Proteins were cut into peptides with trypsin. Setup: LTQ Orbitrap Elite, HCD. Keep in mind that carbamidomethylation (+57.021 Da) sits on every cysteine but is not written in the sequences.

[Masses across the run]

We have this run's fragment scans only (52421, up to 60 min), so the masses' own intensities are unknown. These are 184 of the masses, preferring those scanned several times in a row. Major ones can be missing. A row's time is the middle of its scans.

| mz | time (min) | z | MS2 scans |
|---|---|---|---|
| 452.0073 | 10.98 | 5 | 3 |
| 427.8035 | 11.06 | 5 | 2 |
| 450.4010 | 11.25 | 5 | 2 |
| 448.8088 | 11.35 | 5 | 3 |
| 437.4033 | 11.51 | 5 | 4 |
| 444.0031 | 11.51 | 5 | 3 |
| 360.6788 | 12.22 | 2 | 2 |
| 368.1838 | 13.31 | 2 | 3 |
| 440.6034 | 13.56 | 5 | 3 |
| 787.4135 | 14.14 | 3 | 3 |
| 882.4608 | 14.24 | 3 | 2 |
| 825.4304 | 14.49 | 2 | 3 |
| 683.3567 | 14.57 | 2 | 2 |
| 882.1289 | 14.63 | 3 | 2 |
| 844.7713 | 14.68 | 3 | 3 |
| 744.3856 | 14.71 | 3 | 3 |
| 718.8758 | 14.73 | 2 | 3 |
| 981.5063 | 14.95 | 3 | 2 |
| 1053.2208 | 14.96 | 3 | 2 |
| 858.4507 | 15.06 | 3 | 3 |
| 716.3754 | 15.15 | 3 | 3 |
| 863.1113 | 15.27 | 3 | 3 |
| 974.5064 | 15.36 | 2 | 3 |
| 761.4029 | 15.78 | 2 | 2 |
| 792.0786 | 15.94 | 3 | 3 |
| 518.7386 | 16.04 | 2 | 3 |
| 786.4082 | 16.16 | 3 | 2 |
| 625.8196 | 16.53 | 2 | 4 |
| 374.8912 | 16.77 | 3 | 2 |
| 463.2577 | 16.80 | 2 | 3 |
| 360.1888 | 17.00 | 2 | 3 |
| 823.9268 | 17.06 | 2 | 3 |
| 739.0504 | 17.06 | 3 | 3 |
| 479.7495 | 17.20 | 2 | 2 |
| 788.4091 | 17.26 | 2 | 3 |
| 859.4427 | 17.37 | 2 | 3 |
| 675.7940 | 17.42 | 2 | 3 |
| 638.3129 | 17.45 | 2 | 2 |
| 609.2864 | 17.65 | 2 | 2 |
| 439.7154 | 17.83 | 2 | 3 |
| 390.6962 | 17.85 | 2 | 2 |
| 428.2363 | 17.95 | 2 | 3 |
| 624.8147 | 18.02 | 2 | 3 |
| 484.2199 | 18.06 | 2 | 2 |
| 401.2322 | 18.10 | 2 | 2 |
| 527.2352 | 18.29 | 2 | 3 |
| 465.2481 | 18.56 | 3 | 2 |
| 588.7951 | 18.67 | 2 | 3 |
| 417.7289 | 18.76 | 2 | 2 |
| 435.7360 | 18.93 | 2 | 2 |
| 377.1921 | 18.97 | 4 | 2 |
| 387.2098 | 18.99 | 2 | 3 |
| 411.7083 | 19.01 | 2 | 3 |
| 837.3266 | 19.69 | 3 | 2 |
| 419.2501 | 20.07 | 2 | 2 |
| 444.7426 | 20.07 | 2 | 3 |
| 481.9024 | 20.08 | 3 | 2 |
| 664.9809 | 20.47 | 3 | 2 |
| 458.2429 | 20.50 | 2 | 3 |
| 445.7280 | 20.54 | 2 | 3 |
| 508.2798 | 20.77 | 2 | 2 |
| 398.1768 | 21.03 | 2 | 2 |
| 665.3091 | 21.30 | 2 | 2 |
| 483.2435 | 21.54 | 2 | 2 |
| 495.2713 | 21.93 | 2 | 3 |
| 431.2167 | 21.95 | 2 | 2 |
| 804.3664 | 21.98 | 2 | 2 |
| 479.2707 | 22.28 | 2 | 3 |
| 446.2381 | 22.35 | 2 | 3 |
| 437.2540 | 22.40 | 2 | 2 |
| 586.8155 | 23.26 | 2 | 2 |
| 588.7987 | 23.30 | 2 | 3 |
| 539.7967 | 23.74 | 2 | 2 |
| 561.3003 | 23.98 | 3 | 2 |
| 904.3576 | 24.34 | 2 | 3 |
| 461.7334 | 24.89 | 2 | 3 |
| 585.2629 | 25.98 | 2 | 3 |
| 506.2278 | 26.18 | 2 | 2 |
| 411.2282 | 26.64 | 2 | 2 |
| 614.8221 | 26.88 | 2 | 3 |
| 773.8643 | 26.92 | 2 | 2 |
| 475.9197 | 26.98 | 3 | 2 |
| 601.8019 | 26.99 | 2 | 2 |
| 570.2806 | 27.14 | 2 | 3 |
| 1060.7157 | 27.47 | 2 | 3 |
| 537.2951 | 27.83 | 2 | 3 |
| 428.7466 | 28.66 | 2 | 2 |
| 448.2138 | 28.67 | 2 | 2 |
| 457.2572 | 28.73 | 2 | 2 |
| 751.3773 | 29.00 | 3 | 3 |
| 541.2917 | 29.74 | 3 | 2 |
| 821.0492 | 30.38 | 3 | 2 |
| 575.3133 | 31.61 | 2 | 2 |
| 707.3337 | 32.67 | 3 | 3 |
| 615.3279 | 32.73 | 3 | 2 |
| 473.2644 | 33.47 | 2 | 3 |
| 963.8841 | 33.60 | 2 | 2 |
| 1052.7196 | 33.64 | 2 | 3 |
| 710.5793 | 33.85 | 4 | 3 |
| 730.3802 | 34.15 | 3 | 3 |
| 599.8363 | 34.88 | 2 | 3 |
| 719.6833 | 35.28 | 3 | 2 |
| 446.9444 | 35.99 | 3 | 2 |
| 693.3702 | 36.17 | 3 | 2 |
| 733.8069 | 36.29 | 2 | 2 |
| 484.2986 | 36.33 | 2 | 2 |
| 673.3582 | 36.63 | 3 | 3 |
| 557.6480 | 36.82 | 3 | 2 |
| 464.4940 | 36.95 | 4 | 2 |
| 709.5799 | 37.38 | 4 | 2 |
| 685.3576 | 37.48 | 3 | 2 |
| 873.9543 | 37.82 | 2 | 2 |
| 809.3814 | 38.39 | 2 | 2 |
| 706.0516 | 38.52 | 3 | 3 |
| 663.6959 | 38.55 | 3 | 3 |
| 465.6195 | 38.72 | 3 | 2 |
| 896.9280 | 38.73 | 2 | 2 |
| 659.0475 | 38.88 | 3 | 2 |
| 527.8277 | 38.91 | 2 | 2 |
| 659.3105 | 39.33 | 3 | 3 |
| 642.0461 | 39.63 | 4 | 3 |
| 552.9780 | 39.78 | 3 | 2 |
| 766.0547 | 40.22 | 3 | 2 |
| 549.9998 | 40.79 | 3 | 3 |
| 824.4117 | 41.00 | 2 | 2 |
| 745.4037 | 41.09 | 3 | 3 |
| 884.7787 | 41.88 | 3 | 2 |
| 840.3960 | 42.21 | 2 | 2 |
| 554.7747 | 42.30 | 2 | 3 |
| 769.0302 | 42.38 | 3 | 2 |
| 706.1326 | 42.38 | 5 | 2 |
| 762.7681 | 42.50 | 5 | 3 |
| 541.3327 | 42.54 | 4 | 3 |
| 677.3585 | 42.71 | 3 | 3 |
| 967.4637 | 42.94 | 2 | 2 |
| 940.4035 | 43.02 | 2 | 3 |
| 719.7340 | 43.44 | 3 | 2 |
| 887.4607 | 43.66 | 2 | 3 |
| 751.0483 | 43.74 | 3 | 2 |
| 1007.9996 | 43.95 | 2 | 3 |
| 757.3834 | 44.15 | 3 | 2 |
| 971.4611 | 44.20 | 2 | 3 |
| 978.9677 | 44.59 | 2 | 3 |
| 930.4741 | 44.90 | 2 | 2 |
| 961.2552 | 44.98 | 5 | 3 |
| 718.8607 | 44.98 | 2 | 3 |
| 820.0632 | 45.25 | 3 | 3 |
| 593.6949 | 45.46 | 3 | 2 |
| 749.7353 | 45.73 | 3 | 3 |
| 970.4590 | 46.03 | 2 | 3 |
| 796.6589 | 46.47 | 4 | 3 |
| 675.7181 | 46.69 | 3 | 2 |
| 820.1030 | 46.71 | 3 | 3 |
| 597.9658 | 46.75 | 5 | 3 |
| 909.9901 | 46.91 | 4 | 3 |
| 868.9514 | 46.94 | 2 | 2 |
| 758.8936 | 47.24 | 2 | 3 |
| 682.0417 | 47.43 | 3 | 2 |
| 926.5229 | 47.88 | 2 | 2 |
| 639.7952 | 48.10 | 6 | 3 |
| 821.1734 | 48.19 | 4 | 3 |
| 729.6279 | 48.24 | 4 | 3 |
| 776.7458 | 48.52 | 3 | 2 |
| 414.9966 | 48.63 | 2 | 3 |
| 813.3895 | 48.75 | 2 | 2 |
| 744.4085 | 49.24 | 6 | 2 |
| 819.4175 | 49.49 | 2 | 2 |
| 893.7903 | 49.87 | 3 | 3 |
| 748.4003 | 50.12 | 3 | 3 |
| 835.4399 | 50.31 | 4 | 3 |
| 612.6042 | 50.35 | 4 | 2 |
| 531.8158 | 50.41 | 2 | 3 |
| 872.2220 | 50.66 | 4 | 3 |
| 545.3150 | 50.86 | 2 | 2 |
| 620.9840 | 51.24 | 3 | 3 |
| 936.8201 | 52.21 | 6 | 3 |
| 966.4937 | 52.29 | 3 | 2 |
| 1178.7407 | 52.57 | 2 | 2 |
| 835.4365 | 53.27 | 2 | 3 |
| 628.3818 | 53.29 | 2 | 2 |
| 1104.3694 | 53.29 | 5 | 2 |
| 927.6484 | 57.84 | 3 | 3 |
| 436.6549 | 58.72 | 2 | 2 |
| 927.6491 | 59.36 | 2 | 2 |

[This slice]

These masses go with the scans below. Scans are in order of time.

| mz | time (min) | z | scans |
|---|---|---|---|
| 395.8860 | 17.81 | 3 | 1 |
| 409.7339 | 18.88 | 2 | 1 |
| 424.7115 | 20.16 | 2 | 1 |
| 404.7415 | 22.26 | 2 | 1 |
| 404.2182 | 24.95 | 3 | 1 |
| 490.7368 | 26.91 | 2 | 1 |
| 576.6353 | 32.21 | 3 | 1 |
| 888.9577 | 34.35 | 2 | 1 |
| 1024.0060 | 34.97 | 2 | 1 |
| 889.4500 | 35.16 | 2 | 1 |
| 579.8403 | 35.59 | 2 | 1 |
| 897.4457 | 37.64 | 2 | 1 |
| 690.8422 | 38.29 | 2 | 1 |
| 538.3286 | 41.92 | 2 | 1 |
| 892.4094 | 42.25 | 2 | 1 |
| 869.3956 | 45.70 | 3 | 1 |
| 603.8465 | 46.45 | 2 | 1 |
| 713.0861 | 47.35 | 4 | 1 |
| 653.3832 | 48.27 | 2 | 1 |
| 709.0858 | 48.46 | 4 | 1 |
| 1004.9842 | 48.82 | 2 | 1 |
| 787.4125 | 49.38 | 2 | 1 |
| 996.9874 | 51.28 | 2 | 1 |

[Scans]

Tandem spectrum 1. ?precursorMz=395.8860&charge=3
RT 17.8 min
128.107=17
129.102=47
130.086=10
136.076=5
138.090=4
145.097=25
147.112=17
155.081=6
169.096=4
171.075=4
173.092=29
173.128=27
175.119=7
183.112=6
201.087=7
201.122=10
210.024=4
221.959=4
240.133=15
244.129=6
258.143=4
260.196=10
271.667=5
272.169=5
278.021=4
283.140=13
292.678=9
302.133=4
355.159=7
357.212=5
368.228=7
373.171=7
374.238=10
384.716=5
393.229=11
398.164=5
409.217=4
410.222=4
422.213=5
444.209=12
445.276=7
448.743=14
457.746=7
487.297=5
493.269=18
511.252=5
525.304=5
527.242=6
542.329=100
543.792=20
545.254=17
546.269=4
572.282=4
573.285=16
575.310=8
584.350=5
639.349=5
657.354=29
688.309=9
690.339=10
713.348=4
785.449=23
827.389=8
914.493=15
Ranking: no reliable match

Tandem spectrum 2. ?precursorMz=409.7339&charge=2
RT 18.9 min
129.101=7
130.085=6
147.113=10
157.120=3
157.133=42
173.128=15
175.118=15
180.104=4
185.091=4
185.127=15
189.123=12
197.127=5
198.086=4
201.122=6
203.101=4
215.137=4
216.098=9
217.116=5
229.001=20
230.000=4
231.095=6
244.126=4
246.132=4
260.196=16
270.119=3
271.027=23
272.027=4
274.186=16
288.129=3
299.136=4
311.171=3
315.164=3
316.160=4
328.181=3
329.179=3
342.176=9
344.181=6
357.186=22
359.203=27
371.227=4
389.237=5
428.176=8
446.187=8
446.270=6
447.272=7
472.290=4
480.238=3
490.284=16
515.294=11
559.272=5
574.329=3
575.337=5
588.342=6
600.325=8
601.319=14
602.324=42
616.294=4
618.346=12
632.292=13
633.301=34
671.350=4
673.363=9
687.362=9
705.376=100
Ranking:
  ISQTELK, probability 99%
Fragment ions:
129.101  y1-H2O
130.085  y1-NH3
147.113  y1
173.128  a2
201.122  b2
260.196  y2
311.171  b3-H2O
329.179  b3
344.181  y6-H2O++
371.227  y3-H2O
389.237  y3
446.187  internal-SQTE
490.284  y4
559.272  b5
600.325  y5-H2O
601.319  y5-NH3
618.346  y5
687.362  y6-H2O
705.376  y6

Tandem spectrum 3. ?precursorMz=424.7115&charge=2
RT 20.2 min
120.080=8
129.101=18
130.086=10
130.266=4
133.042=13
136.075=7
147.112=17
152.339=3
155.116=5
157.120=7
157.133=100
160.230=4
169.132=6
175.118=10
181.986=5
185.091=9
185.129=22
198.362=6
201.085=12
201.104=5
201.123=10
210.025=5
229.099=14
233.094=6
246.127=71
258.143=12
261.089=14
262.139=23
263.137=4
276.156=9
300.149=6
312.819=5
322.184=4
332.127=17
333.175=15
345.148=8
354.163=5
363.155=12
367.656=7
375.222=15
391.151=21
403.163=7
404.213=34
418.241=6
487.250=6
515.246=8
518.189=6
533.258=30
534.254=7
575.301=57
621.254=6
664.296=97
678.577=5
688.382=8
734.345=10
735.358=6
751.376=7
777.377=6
Ranking:
  AIMEAADK, probability 99%
Fragment ions:
129.101  y1-H2O
130.086  y1-NH3
147.112  y1
157.133  a2
185.129  b2
201.085  internal-EA
233.094  internal-ME-CO
261.089  internal-ME
262.139  y2
332.127  internal-MEA
333.175  y3
403.163  internal-MEAA
404.213  y4
515.246  y5-H2O
533.258  y5
664.296  y6
777.377  y7

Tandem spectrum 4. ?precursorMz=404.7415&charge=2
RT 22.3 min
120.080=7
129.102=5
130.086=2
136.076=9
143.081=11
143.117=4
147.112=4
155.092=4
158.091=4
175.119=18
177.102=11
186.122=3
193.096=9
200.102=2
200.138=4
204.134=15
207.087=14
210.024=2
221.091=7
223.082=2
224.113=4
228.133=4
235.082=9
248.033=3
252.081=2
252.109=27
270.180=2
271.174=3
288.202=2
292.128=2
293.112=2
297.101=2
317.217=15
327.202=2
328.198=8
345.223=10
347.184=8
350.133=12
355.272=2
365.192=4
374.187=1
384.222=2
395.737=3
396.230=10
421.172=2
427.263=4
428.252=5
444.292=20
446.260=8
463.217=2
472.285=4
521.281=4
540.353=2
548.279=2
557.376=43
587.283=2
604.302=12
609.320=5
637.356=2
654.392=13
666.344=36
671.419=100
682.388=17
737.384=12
Ranking:
  HNLVGIR, probability 99%
Fragment ions:
158.091  y1-NH3
175.119  y1
200.138  internal-NL-CO
224.113  a2
228.133  internal-NL
235.082  b2-NH3
252.109  b2
270.180  internal-LVG
271.174  y2-NH3
288.202  y2
327.202  internal-NLV
328.198  y3-NH3
345.223  y3
347.184  b3-H2O
365.192  b3
384.222  internal-NLVG
395.737  precursor-H2O++
396.230  precursor-NH3++
427.263  y4-NH3
444.292  y4
521.281  b5
540.353  y5-NH3
557.376  y5
654.392  y6-NH3
671.419  y6

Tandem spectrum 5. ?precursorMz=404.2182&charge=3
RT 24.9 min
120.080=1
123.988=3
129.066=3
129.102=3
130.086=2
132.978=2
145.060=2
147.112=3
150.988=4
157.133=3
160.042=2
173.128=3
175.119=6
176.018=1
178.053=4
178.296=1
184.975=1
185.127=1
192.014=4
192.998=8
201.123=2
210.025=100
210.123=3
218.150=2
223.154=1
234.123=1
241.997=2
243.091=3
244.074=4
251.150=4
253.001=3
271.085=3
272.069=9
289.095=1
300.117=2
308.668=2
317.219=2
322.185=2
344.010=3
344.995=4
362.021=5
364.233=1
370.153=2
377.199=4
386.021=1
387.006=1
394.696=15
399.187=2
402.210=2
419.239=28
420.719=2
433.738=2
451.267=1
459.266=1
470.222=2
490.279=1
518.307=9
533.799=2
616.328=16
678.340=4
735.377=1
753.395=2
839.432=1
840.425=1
Ranking:
  GSSLLHPSDVAK, probability 90%
Fragment ions:
129.102  y1-H2O
130.086  y1-NH3
145.060  b2
147.112  y1
201.123  y2-NH3
218.150  y2
308.668  y6++
317.219  y3
377.199  y7++
433.738  y8++
490.279  y9++
533.799  y10++
616.328  y6
735.377  y7-H2O
753.395  y7

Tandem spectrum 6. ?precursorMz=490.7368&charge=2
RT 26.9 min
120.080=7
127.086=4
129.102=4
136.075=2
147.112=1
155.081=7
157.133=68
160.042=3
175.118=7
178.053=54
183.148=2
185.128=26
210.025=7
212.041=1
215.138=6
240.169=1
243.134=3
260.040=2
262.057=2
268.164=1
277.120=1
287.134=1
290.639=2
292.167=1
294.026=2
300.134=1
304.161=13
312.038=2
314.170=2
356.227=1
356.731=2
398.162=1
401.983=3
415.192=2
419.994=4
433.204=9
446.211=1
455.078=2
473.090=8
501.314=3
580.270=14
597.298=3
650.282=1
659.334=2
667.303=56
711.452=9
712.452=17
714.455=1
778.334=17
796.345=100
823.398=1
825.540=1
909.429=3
Ranking:
  ALESFEER, probability 99%
Fragment ions:
120.080  imm F
157.133  a2
175.118  y1
185.128  b2
215.138  internal-LE-CO
243.134  internal-LE
277.120  internal-FE
287.134  y2-NH3
290.639  y4++
304.161  y2
314.170  b3
415.192  y3-H2O
433.204  y3
446.211  y7-H2O++
580.270  y4
650.282  y5-NH3
667.303  y5
778.334  y6-H2O
796.345  y6
909.429  y7

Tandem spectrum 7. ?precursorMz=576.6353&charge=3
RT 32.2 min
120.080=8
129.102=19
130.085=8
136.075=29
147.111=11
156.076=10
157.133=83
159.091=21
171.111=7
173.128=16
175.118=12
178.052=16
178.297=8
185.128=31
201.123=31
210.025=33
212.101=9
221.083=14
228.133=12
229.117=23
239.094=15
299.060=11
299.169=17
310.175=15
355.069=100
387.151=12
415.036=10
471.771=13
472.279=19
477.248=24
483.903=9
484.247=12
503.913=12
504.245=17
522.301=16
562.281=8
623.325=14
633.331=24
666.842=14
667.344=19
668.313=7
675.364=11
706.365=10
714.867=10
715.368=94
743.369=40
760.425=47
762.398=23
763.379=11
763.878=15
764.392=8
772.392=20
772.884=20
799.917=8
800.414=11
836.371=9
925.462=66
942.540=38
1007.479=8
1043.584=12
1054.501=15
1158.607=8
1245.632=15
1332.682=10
Ranking:
  AINPSSDTPTHALLYK, probability 99%
Fragment ions:
129.102  y1-H2O
130.085  y1-NH3
136.075  imm Y
147.111  y1
157.133  a2
185.128  b2
299.169  b3
310.175  y2
387.151  internal-PSSD
471.771  y8++
477.248  y13+++
522.301  y9++
623.325  y11++
666.842  y12++
667.344  y12++ 13C
706.365  y13-H2O++
715.368  y13++
763.379  y14-H2O++
763.878  y14-NH3++
772.392  y14++
942.540  y8
1043.584  y9
1158.607  y10
1245.632  y11
1332.682  y12

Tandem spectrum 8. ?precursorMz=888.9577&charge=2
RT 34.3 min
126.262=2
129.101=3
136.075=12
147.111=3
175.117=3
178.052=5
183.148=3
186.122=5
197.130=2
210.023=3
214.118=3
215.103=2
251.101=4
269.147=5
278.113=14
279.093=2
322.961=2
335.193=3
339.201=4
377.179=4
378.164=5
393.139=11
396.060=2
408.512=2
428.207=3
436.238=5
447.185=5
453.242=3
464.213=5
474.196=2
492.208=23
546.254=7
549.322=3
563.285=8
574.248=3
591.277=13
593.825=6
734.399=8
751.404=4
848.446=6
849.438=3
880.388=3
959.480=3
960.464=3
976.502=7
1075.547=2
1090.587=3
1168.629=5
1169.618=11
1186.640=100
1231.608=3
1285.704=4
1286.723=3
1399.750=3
Ranking:
  VDYNVPIQNGQITSTK, probability 99%
Fragment ions:
129.101  y1-H2O
136.075  imm Y
147.111  y1
186.122  internal-NV-CO
214.118  internal-NV
215.103  b2
278.113  internal-YN
335.193  y3
339.201  internal-PIQ
377.179  internal-YNV
378.164  b3
393.139  internal-DYN
436.238  y4
453.242  internal-PIQN
464.213  a4
474.196  b4-H2O
492.208  b4
549.322  y5
574.248  b5-NH3
591.277  b5
593.825  y11++
734.399  y7
848.446  y8
959.480  y9-NH3
976.502  y9
1168.629  y11-H2O
1169.618  y11-NH3
1186.640  y11
1285.704  y12
1399.750  y13

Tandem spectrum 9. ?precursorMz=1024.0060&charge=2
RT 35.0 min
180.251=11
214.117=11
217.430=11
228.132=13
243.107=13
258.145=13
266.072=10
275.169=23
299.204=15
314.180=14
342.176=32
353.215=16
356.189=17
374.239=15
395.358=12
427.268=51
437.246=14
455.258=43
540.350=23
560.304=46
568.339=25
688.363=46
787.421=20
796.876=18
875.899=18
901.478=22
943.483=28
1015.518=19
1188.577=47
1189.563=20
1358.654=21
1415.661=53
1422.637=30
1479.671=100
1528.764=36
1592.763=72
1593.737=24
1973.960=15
Ranking:
  GALGGVLGSM(ox)GTENVQGEVQK, probability 99%
Fragment ions:
214.117  internal-NV
228.132  internal-VQ
258.145  y2-NH3
275.169  y2
342.176  internal-NVQ
356.189  b5
374.239  y3
437.246  b6-H2O
455.258  b6
540.350  a7
560.304  y5
568.339  b7
688.363  y6
787.421  y7
796.876  y15++
901.478  y8
1188.577  y11
1415.661  y14-CH4SO
1422.637  y13
1479.671  y14
1592.763  y15

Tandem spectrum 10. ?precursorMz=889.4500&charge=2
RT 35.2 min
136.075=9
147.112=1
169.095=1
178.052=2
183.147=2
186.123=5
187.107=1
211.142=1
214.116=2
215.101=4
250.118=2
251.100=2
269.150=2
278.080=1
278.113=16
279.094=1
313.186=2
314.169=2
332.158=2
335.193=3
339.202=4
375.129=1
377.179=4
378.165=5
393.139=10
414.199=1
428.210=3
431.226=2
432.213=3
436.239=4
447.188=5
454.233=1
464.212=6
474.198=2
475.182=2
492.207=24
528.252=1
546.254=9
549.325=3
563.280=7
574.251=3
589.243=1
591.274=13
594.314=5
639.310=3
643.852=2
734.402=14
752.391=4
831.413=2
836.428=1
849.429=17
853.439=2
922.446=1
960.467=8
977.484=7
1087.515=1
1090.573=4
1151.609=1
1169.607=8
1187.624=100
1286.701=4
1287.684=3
Relative to scan 8, the neutral mass is about 0.98 Da heavier. Recurring here: scan 8's b3, b4, b5, y1, y3, y4, y5 and y7. Shifted by that mass, divided by the ion's charge: that scan's y8 to 849.429, y9 to 977.484, y11 to 1187.624, y11++ to 594.314, y12 to 1286.701.
Ranking:
  VDYNVPIQN(deam)GQITSTK, probability 99%
Fragment ions:
136.075  imm Y
147.112  y1
183.147  internal-PI-CO
186.123  internal-NV-CO
187.107  a2
211.142  internal-PI
214.116  internal-NV
215.101  b2
250.118  internal-YN-CO
251.100  internal-DY-CO
278.113  internal-YN
279.094  internal-DY
335.193  y3
339.202  internal-PIQ
377.179  internal-YNV
378.165  b3
393.139  internal-DYN
414.199  internal-IQN(deam)G
436.239  y4
464.212  a4
474.198  b4-H2O
475.182  b4-NH3
492.207  b4
549.325  y5
563.280  a5
574.251  b5-NH3
591.274  b5
594.314  y11++
639.310  internal-PIQN(deam)GQ
643.852  y12++
734.402  y7
831.413  y8-H2O
849.429  y8
960.467  y9-NH3
977.484  y9
1090.573  y10
1169.607  y11-H2O
1187.624  y11
1286.701  y12

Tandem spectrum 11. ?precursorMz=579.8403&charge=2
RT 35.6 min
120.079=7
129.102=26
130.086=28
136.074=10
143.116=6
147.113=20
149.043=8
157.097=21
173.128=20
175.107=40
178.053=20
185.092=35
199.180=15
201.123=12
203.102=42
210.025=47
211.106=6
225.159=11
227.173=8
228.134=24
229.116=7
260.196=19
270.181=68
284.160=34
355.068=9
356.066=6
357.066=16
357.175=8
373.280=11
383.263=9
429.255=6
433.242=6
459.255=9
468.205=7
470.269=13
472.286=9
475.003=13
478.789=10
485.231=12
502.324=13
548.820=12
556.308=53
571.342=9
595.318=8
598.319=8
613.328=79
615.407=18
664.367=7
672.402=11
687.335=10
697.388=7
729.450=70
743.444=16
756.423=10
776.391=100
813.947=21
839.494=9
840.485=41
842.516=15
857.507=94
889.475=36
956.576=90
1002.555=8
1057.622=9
Ranking:
  TTVQNLEIIK, probability 99%
Fragment ions:
129.102  y1-H2O
130.086  y1-NH3
147.113  y1
173.128  internal-TV-CO
175.107  a2
185.092  b2-H2O
199.180  internal-II-CO
201.123  internal-TV
203.102  b2
227.173  internal-II
228.134  internal-VQ
260.196  y2
284.160  b3-H2O
357.175  internal-NLE
373.280  y3
429.255  y7++
478.789  y8++
485.231  internal-QNLE
502.324  y4
615.407  y5
729.450  y6
839.494  y7-H2O
840.485  y7-NH3
857.507  y7
956.576  y8
1057.622  y9

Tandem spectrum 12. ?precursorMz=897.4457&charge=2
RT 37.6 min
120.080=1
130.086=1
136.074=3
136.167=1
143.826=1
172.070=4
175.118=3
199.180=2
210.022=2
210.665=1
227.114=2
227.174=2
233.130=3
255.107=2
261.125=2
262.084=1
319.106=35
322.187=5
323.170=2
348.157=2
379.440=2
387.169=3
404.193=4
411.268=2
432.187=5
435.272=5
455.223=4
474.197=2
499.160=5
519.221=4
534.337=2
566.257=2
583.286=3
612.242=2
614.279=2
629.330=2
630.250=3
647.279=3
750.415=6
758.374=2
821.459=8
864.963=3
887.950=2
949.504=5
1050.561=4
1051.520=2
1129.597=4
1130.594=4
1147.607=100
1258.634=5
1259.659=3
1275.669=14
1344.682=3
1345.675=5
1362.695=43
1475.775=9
Ranking:
  GNM(ox)ISQPNQASEVVFR as its M+1 isotope, probability 35%
Fragment ions:
120.080  imm F
172.070  b2
175.118  y1
255.107  b3-CH4SO
319.106  b3
322.187  y2
404.193  a4
432.187  b4
455.223  b5-CH4SO
519.221  b5
630.250  b6-NH3
647.279  b6

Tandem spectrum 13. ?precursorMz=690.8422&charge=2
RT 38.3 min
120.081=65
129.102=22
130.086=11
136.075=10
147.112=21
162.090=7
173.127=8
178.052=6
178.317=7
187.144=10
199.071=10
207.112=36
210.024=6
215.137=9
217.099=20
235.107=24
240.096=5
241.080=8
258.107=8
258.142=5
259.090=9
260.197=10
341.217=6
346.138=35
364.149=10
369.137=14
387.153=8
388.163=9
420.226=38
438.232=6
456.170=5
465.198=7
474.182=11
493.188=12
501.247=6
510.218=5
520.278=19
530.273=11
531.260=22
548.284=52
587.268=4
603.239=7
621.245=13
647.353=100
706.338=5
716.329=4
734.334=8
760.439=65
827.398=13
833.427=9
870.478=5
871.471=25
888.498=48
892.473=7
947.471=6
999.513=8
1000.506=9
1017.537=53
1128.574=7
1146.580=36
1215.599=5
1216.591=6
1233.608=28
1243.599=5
Ranking:
  FSEEQIVQCIK, probability 99%
Fragment ions:
120.081  imm F
129.102  y1-H2O
130.086  y1-NH3
147.112  y1
207.112  a2
217.099  b2-H2O
235.107  b2
240.096  internal-EQ-H2O
241.080  internal-EE-H2O
258.107  internal-EQ
259.090  internal-EE
260.197  y2
341.217  internal-QIV
346.138  b3-H2O
364.149  b3
369.137  internal-EEQ-H2O
387.153  internal-EEQ
388.163  internal-VQC
420.226  y3
465.198  a4
474.182  internal-SEEQ
493.188  b4
501.247  internal-IVQC
530.273  y4-H2O
531.260  y4-NH3
548.284  y4
603.239  b5-H2O
621.245  b5
647.353  y5
706.338  a6
716.329  b6-H2O
734.334  b6
760.439  y6
871.471  y7-NH3
888.498  y7
1000.506  y8-NH3
1017.537  y8
1128.574  y9-H2O
1146.580  y9
1215.599  y10-H2O
1216.591  y10-NH3
1233.608  y10

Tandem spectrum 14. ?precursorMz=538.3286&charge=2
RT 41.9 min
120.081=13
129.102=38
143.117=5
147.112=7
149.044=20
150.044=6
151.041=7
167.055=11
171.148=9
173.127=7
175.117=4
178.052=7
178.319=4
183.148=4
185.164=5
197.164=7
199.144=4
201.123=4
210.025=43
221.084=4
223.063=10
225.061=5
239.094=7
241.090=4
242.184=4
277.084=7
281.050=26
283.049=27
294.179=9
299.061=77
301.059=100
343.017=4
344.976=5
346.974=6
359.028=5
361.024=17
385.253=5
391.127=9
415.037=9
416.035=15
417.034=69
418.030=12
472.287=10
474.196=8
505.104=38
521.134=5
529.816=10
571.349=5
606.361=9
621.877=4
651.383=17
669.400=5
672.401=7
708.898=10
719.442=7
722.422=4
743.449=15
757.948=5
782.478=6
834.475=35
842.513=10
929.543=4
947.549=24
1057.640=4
Ranking:
  KIDIAQLFK, probability 99%
Fragment ions:
120.081  imm F
129.102  y1-H2O
147.112  y1
242.184  b2
294.179  y2
529.816  precursor-NH3++
606.361  y5
651.383  b6-H2O
669.400  b6
719.442  y6
782.478  b7
834.475  y7
929.543  b8
947.549  y8

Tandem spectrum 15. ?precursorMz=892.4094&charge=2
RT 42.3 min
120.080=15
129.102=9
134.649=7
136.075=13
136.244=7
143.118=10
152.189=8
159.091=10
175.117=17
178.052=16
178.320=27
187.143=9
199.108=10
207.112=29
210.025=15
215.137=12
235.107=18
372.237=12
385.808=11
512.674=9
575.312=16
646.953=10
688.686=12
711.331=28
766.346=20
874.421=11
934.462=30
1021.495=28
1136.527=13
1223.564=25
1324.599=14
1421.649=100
Ranking:
  SFQPTSDSPFDALSER, probability 99%
Fragment ions:
120.080  imm F
175.117  y1
199.108  internal-PT
207.112  a2
235.107  b2
575.312  y5
711.331  y13++
766.346  y14-H2O++
934.462  y8
1021.495  y9
1136.527  y10
1223.564  y11
1324.599  y12
1421.649  y13

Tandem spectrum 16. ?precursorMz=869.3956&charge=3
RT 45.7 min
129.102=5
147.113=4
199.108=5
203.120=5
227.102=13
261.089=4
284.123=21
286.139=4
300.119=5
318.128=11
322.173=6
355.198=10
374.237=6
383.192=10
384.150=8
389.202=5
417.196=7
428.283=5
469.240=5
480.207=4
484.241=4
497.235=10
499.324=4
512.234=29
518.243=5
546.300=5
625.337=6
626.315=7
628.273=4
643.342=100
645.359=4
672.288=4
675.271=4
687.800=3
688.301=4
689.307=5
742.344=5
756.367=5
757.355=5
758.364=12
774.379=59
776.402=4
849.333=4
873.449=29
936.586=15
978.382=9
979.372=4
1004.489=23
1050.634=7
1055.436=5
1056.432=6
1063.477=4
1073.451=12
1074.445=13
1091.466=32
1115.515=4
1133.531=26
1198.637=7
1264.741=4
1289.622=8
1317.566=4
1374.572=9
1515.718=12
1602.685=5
Ranking:
  TTDVTGNCELPEGVEMVMPGDNIK, probability 99%
Fragment ions:
129.102  y1-H2O
147.113  y1
199.108  internal-PE-CO
227.102  internal-PE
261.089  internal-EM
284.123  internal-PEG
286.139  internal-EGV
300.119  b3-H2O
318.128  b3
322.173  y6++
374.237  y3
383.192  internal-PEGV
384.150  internal-PGDN
389.202  a4
417.196  b4
497.235  internal-PGDNI
512.234  internal-PEGVE
518.243  b5
625.337  y6-H2O
626.315  y6-NH3
643.342  y6
672.288  b7-NH3
689.307  b7
756.367  y7-H2O
757.355  y7-NH3
758.364  y14++
774.379  y7
849.333  b8
873.449  y8
978.382  b9
1004.489  y9
1063.477  a10
1073.451  b10-H2O
1074.445  b10-NH3
1091.466  b10
1115.515  y10-H2O
1133.531  y10
1289.622  y12
1317.566  b12
1374.572  b13
1515.718  y14
1602.685  b15

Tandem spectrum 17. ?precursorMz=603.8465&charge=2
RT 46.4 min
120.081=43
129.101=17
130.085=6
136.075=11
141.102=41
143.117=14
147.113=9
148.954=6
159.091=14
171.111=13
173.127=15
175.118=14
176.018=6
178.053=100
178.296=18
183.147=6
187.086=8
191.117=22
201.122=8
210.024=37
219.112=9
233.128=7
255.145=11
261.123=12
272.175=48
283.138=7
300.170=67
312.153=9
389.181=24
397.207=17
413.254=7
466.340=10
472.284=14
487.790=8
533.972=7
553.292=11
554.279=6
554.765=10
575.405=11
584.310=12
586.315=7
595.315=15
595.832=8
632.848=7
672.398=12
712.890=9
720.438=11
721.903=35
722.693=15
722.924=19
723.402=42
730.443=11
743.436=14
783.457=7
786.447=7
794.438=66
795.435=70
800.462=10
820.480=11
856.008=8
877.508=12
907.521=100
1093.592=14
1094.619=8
Ranking:
  IWLAGLGVYSK, probability 99%
Fragment ions:
129.101  y1-H2O
130.085  y1-NH3
136.075  imm Y
147.113  y1
159.091  imm W
272.175  a2
300.170  b2
397.207  y3
413.254  b3
553.292  y5
723.402  y7
794.438  y8
907.521  y9
1093.592  y10

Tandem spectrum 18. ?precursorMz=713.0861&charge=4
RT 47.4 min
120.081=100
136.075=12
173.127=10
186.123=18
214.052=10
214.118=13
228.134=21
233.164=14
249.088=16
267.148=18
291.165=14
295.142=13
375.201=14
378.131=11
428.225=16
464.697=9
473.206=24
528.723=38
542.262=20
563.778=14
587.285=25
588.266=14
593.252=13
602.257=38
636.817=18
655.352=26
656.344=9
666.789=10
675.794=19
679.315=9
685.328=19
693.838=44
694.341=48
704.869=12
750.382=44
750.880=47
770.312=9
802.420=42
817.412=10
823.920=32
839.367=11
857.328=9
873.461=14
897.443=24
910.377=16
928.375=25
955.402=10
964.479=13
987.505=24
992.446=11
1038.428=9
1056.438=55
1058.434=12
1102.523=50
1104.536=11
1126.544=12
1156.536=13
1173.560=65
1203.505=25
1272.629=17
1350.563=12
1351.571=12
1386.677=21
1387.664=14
Ranking:
  TM(ox)EPHSASAQFFINVADNAFLNHSGK, probability 99%
Fragment ions:
120.081  imm F
186.123  y2-H2O
214.118  internal-NV
228.134  internal-IN
249.088  b2
267.148  internal-FF-CO
291.165  y3
295.142  internal-FF
375.201  internal-FIN
378.131  b3
428.225  y4
464.697  b9++
528.723  b10++
542.262  y5
587.285  y11++
593.252  b11-H2O++
602.257  b11++
636.817  y12++
655.352  y6
666.789  b12-H2O++
675.794  b12++
685.328  y13-NH3++
693.838  y13++
694.341  y13++ 13C
750.382  y14++
750.880  y14++ 13C
770.312  b7
802.420  y7
823.920  y15++
873.461  y8
897.443  y16++
910.377  b9-H2O
928.375  b9
987.505  y9
992.446  b10-CH4SO
1038.428  b10-H2O
1056.438  b10
1102.523  y10
1156.536  y11-NH3
1173.560  y11
1203.505  b11
1272.629  y12
1350.563  b12
1351.571  b12 13C
1386.677  y13

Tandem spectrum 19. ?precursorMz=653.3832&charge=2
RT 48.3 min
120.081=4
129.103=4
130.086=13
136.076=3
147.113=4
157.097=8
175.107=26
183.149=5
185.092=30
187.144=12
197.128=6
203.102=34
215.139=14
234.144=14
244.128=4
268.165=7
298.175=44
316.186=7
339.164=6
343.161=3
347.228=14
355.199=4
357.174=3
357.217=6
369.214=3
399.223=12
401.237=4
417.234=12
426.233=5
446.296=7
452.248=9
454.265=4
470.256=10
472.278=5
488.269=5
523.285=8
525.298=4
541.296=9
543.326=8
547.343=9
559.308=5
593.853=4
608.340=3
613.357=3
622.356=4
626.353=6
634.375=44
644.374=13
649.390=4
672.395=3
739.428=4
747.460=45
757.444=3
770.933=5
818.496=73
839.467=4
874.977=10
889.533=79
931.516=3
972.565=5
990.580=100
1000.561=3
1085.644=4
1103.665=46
Ranking:
  TTLTAAISTVLSK, probability 99%
Fragment ions:
129.103  y1-H2O
130.086  y1-NH3
147.113  y1
175.107  a2
185.092  b2-H2O
187.144  internal-TL-CO
197.128  internal-TL-H2O
203.102  b2
215.139  internal-TL
234.144  y2
244.128  internal-TAA
298.175  b3-H2O
316.186  b3
347.228  y3
399.223  b4-H2O
401.237  y8-NH3++
417.234  b4
446.296  y4
470.256  b5-H2O
488.269  b5
541.296  b6-H2O
543.326  y11-H2O++
547.343  y5
559.308  b6
593.853  y12-H2O++
634.375  y6
644.374  precursor-H2O++
672.395  b7
747.460  y7
818.496  y8
889.533  y9
972.565  y10-H2O
990.580  y10
1085.644  y11-H2O
1103.665  y11

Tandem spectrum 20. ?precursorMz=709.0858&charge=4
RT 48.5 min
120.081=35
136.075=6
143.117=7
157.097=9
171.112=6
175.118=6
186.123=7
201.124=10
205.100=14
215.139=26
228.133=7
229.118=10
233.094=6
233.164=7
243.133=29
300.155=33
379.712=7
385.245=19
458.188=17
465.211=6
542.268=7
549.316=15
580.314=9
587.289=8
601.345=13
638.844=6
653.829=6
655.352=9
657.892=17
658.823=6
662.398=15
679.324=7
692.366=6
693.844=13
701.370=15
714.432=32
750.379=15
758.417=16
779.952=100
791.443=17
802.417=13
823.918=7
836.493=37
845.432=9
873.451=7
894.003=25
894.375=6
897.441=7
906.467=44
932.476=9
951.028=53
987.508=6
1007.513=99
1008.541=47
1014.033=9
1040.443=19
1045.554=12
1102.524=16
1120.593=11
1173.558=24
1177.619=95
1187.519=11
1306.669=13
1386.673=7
Compared with scan 18, the neutral mass is about 16.00 Da lighter. The peaks in common include that scan's y10, y11, y11++, y13, y13++, y14++, y15++ and y16++. Moved by the same mass: that scan's b2 to 233.094, b10 to 1040.443, b11 to 1187.519.
Ranking:
  TMEPHSASAQFFINVADNAFLNHSGK, probability 90%
Fragment ions:
120.081  imm F
186.123  y2-H2O
205.100  a2
233.094  b2
542.268  y5
587.289  y11++
655.352  y6
693.844  y13++
750.379  y14++
802.417  y7
823.918  y15++
873.451  y8
894.375  b9-H2O
897.441  y16++
987.508  y9
1040.443  b10
1102.524  y10
1173.558  y11
1187.519  b11
1386.673  y13

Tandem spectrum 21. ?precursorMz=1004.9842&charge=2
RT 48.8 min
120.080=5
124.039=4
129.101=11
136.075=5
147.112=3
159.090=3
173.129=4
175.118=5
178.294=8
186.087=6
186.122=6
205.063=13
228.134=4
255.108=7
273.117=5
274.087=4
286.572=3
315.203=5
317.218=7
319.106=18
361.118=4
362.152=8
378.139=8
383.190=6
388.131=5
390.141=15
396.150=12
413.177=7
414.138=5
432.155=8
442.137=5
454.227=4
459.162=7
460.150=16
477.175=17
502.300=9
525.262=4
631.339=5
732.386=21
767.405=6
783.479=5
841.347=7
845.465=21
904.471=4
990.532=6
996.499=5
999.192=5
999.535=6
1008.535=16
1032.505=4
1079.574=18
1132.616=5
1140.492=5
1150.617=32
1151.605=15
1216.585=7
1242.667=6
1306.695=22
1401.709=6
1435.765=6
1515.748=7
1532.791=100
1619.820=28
Ranking:
  GM(ox)NASPEGVAAYLTENAGKL, probability 99%
Fragment ions:
136.075  imm Y
186.087  internal-NA
186.122  internal-GK
205.063  b2
228.134  internal-GVA
255.108  b3-CH4SO
273.117  internal-NAS
317.218  y3
319.106  b3
383.190  internal-PEGV
390.141  b4
413.177  b5-CH4SO
454.227  internal-PEGVA
459.162  b5-H2O
460.150  b5-NH3
477.175  b5
502.300  y5
525.262  internal-PEGVAA
631.339  y6
732.386  y7
841.347  b9-H2O
845.465  y8
990.532  y9-H2O
1008.535  y9
1079.574  y10
1150.617  y11
1306.695  y13
1515.748  y15-NH3
1532.791  y15
1619.820  y16

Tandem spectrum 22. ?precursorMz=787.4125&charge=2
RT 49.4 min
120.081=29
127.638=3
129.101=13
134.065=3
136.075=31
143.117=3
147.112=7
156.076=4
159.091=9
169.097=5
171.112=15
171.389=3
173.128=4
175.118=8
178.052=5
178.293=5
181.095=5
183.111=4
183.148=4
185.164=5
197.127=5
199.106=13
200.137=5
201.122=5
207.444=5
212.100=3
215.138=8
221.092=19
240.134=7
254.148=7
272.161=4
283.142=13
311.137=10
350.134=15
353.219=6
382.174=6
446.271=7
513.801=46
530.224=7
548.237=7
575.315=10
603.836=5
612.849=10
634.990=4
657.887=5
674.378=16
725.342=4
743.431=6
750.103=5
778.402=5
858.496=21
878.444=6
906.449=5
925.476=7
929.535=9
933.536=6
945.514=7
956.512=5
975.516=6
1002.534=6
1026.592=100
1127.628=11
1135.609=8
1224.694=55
Ranking:
  YGEPTPAALVESALR, probability 99%
Fragment ions:
136.075  imm Y
169.097  internal-PA
171.112  internal-PT-CO
175.118  y1
199.106  internal-PT
221.092  b2
240.134  internal-PAA
254.148  internal-SAL-H2O
272.161  internal-SAL
350.134  b3
353.219  internal-PAAL
446.271  y4
513.801  y10++
530.224  b5-H2O
548.237  b5
575.315  y5
603.836  y12-H2O++
612.849  y12++
674.378  y6
778.402  precursor-H2O++
858.496  y8
929.535  y9
1026.592  y10
1127.628  y11
1224.694  y12

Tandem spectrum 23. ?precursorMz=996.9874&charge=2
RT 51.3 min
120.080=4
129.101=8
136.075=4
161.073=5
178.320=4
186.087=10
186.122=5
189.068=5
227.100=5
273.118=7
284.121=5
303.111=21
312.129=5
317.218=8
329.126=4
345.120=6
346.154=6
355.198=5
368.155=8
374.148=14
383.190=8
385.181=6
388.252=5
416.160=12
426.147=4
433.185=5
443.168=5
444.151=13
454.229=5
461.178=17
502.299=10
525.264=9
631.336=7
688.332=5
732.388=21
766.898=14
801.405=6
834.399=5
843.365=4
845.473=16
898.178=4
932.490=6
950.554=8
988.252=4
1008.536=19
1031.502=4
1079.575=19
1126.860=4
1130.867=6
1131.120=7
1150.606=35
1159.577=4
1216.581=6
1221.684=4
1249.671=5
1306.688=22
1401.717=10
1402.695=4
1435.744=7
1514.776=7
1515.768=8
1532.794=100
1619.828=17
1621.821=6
Against scan 21, the neutral mass is about 15.99 Da lighter. Shared peaks include scan 21's y7, y8, y9, y10, y11, y13, y15 and y16. Moved by the same mass: that scan's b2 to 189.068, b3 to 303.111, b4 to 374.148, b5 to 461.178.
Ranking:
  GMNASPEGVAAYLTENAGKL, probability 99%
Fragment ions:
136.075  imm Y
161.073  a2
186.087  internal-NA
186.122  internal-GK
189.068  b2
227.100  internal-PE
273.118  internal-NAS
284.121  internal-PEG
303.111  b3
317.218  y3
346.154  a4
374.148  b4
383.190  internal-PEGV
388.252  y4
433.185  a5
443.168  b5-H2O
444.151  b5-NH3
454.229  internal-PEGVA
461.178  b5
502.299  y5
525.264  internal-PEGVAA
631.336  y6
732.388  y7
766.898  y15++
801.405  y16-H2O++
843.365  b9
845.473  y8
1008.536  y9
1079.575  y10
1150.606  y11
1249.671  y12
1306.688  y13
1435.744  y14
1514.776  y15-H2O
1515.768  y15-NH3
1532.794  y15
1619.828  y16

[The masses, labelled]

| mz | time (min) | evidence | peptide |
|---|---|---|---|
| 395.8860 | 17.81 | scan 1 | unknown |
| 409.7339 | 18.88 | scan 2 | ISQTELK |
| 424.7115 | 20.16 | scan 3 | AIMEAADK |
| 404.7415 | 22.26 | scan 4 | HNLVGIR |
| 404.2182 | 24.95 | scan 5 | GSSLLHPSDVAK |
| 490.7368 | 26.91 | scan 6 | ALESFEER |
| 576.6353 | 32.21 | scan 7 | AINPSSDTPTHALLYK |
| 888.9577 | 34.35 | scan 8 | VDYNVPIQNGQITSTK |
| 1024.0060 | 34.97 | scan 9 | GALGGVLGSM(ox)GTENVQGEVQK |
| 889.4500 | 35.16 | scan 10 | VDYNVPIQN(deam)GQITSTK |
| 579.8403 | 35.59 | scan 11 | TTVQNLEIIK |
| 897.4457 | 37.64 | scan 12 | GNM(ox)ISQPNQASEVVFR as its M+1 isotope (only a guess) |
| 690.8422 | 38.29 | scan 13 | FSEEQIVQCIK |
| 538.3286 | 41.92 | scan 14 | KIDIAQLFK |
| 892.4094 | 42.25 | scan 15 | SFQPTSDSPFDALSER |
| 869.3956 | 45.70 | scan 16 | TTDVTGNCELPEGVEMVMPGDNIK |
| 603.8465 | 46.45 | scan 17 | IWLAGLGVYSK |
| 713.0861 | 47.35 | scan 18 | TM(ox)EPHSASAQFFINVADNAFLNHSGK |
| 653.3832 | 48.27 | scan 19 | TTLTAAISTVLSK |
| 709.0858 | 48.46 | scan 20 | TMEPHSASAQFFINVADNAFLNHSGK |
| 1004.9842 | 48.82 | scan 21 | GM(ox)NASPEGVAAYLTENAGKL |
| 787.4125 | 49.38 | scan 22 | YGEPTPAALVESALR |
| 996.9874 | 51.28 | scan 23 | GMNASPEGVAAYLTENAGKL |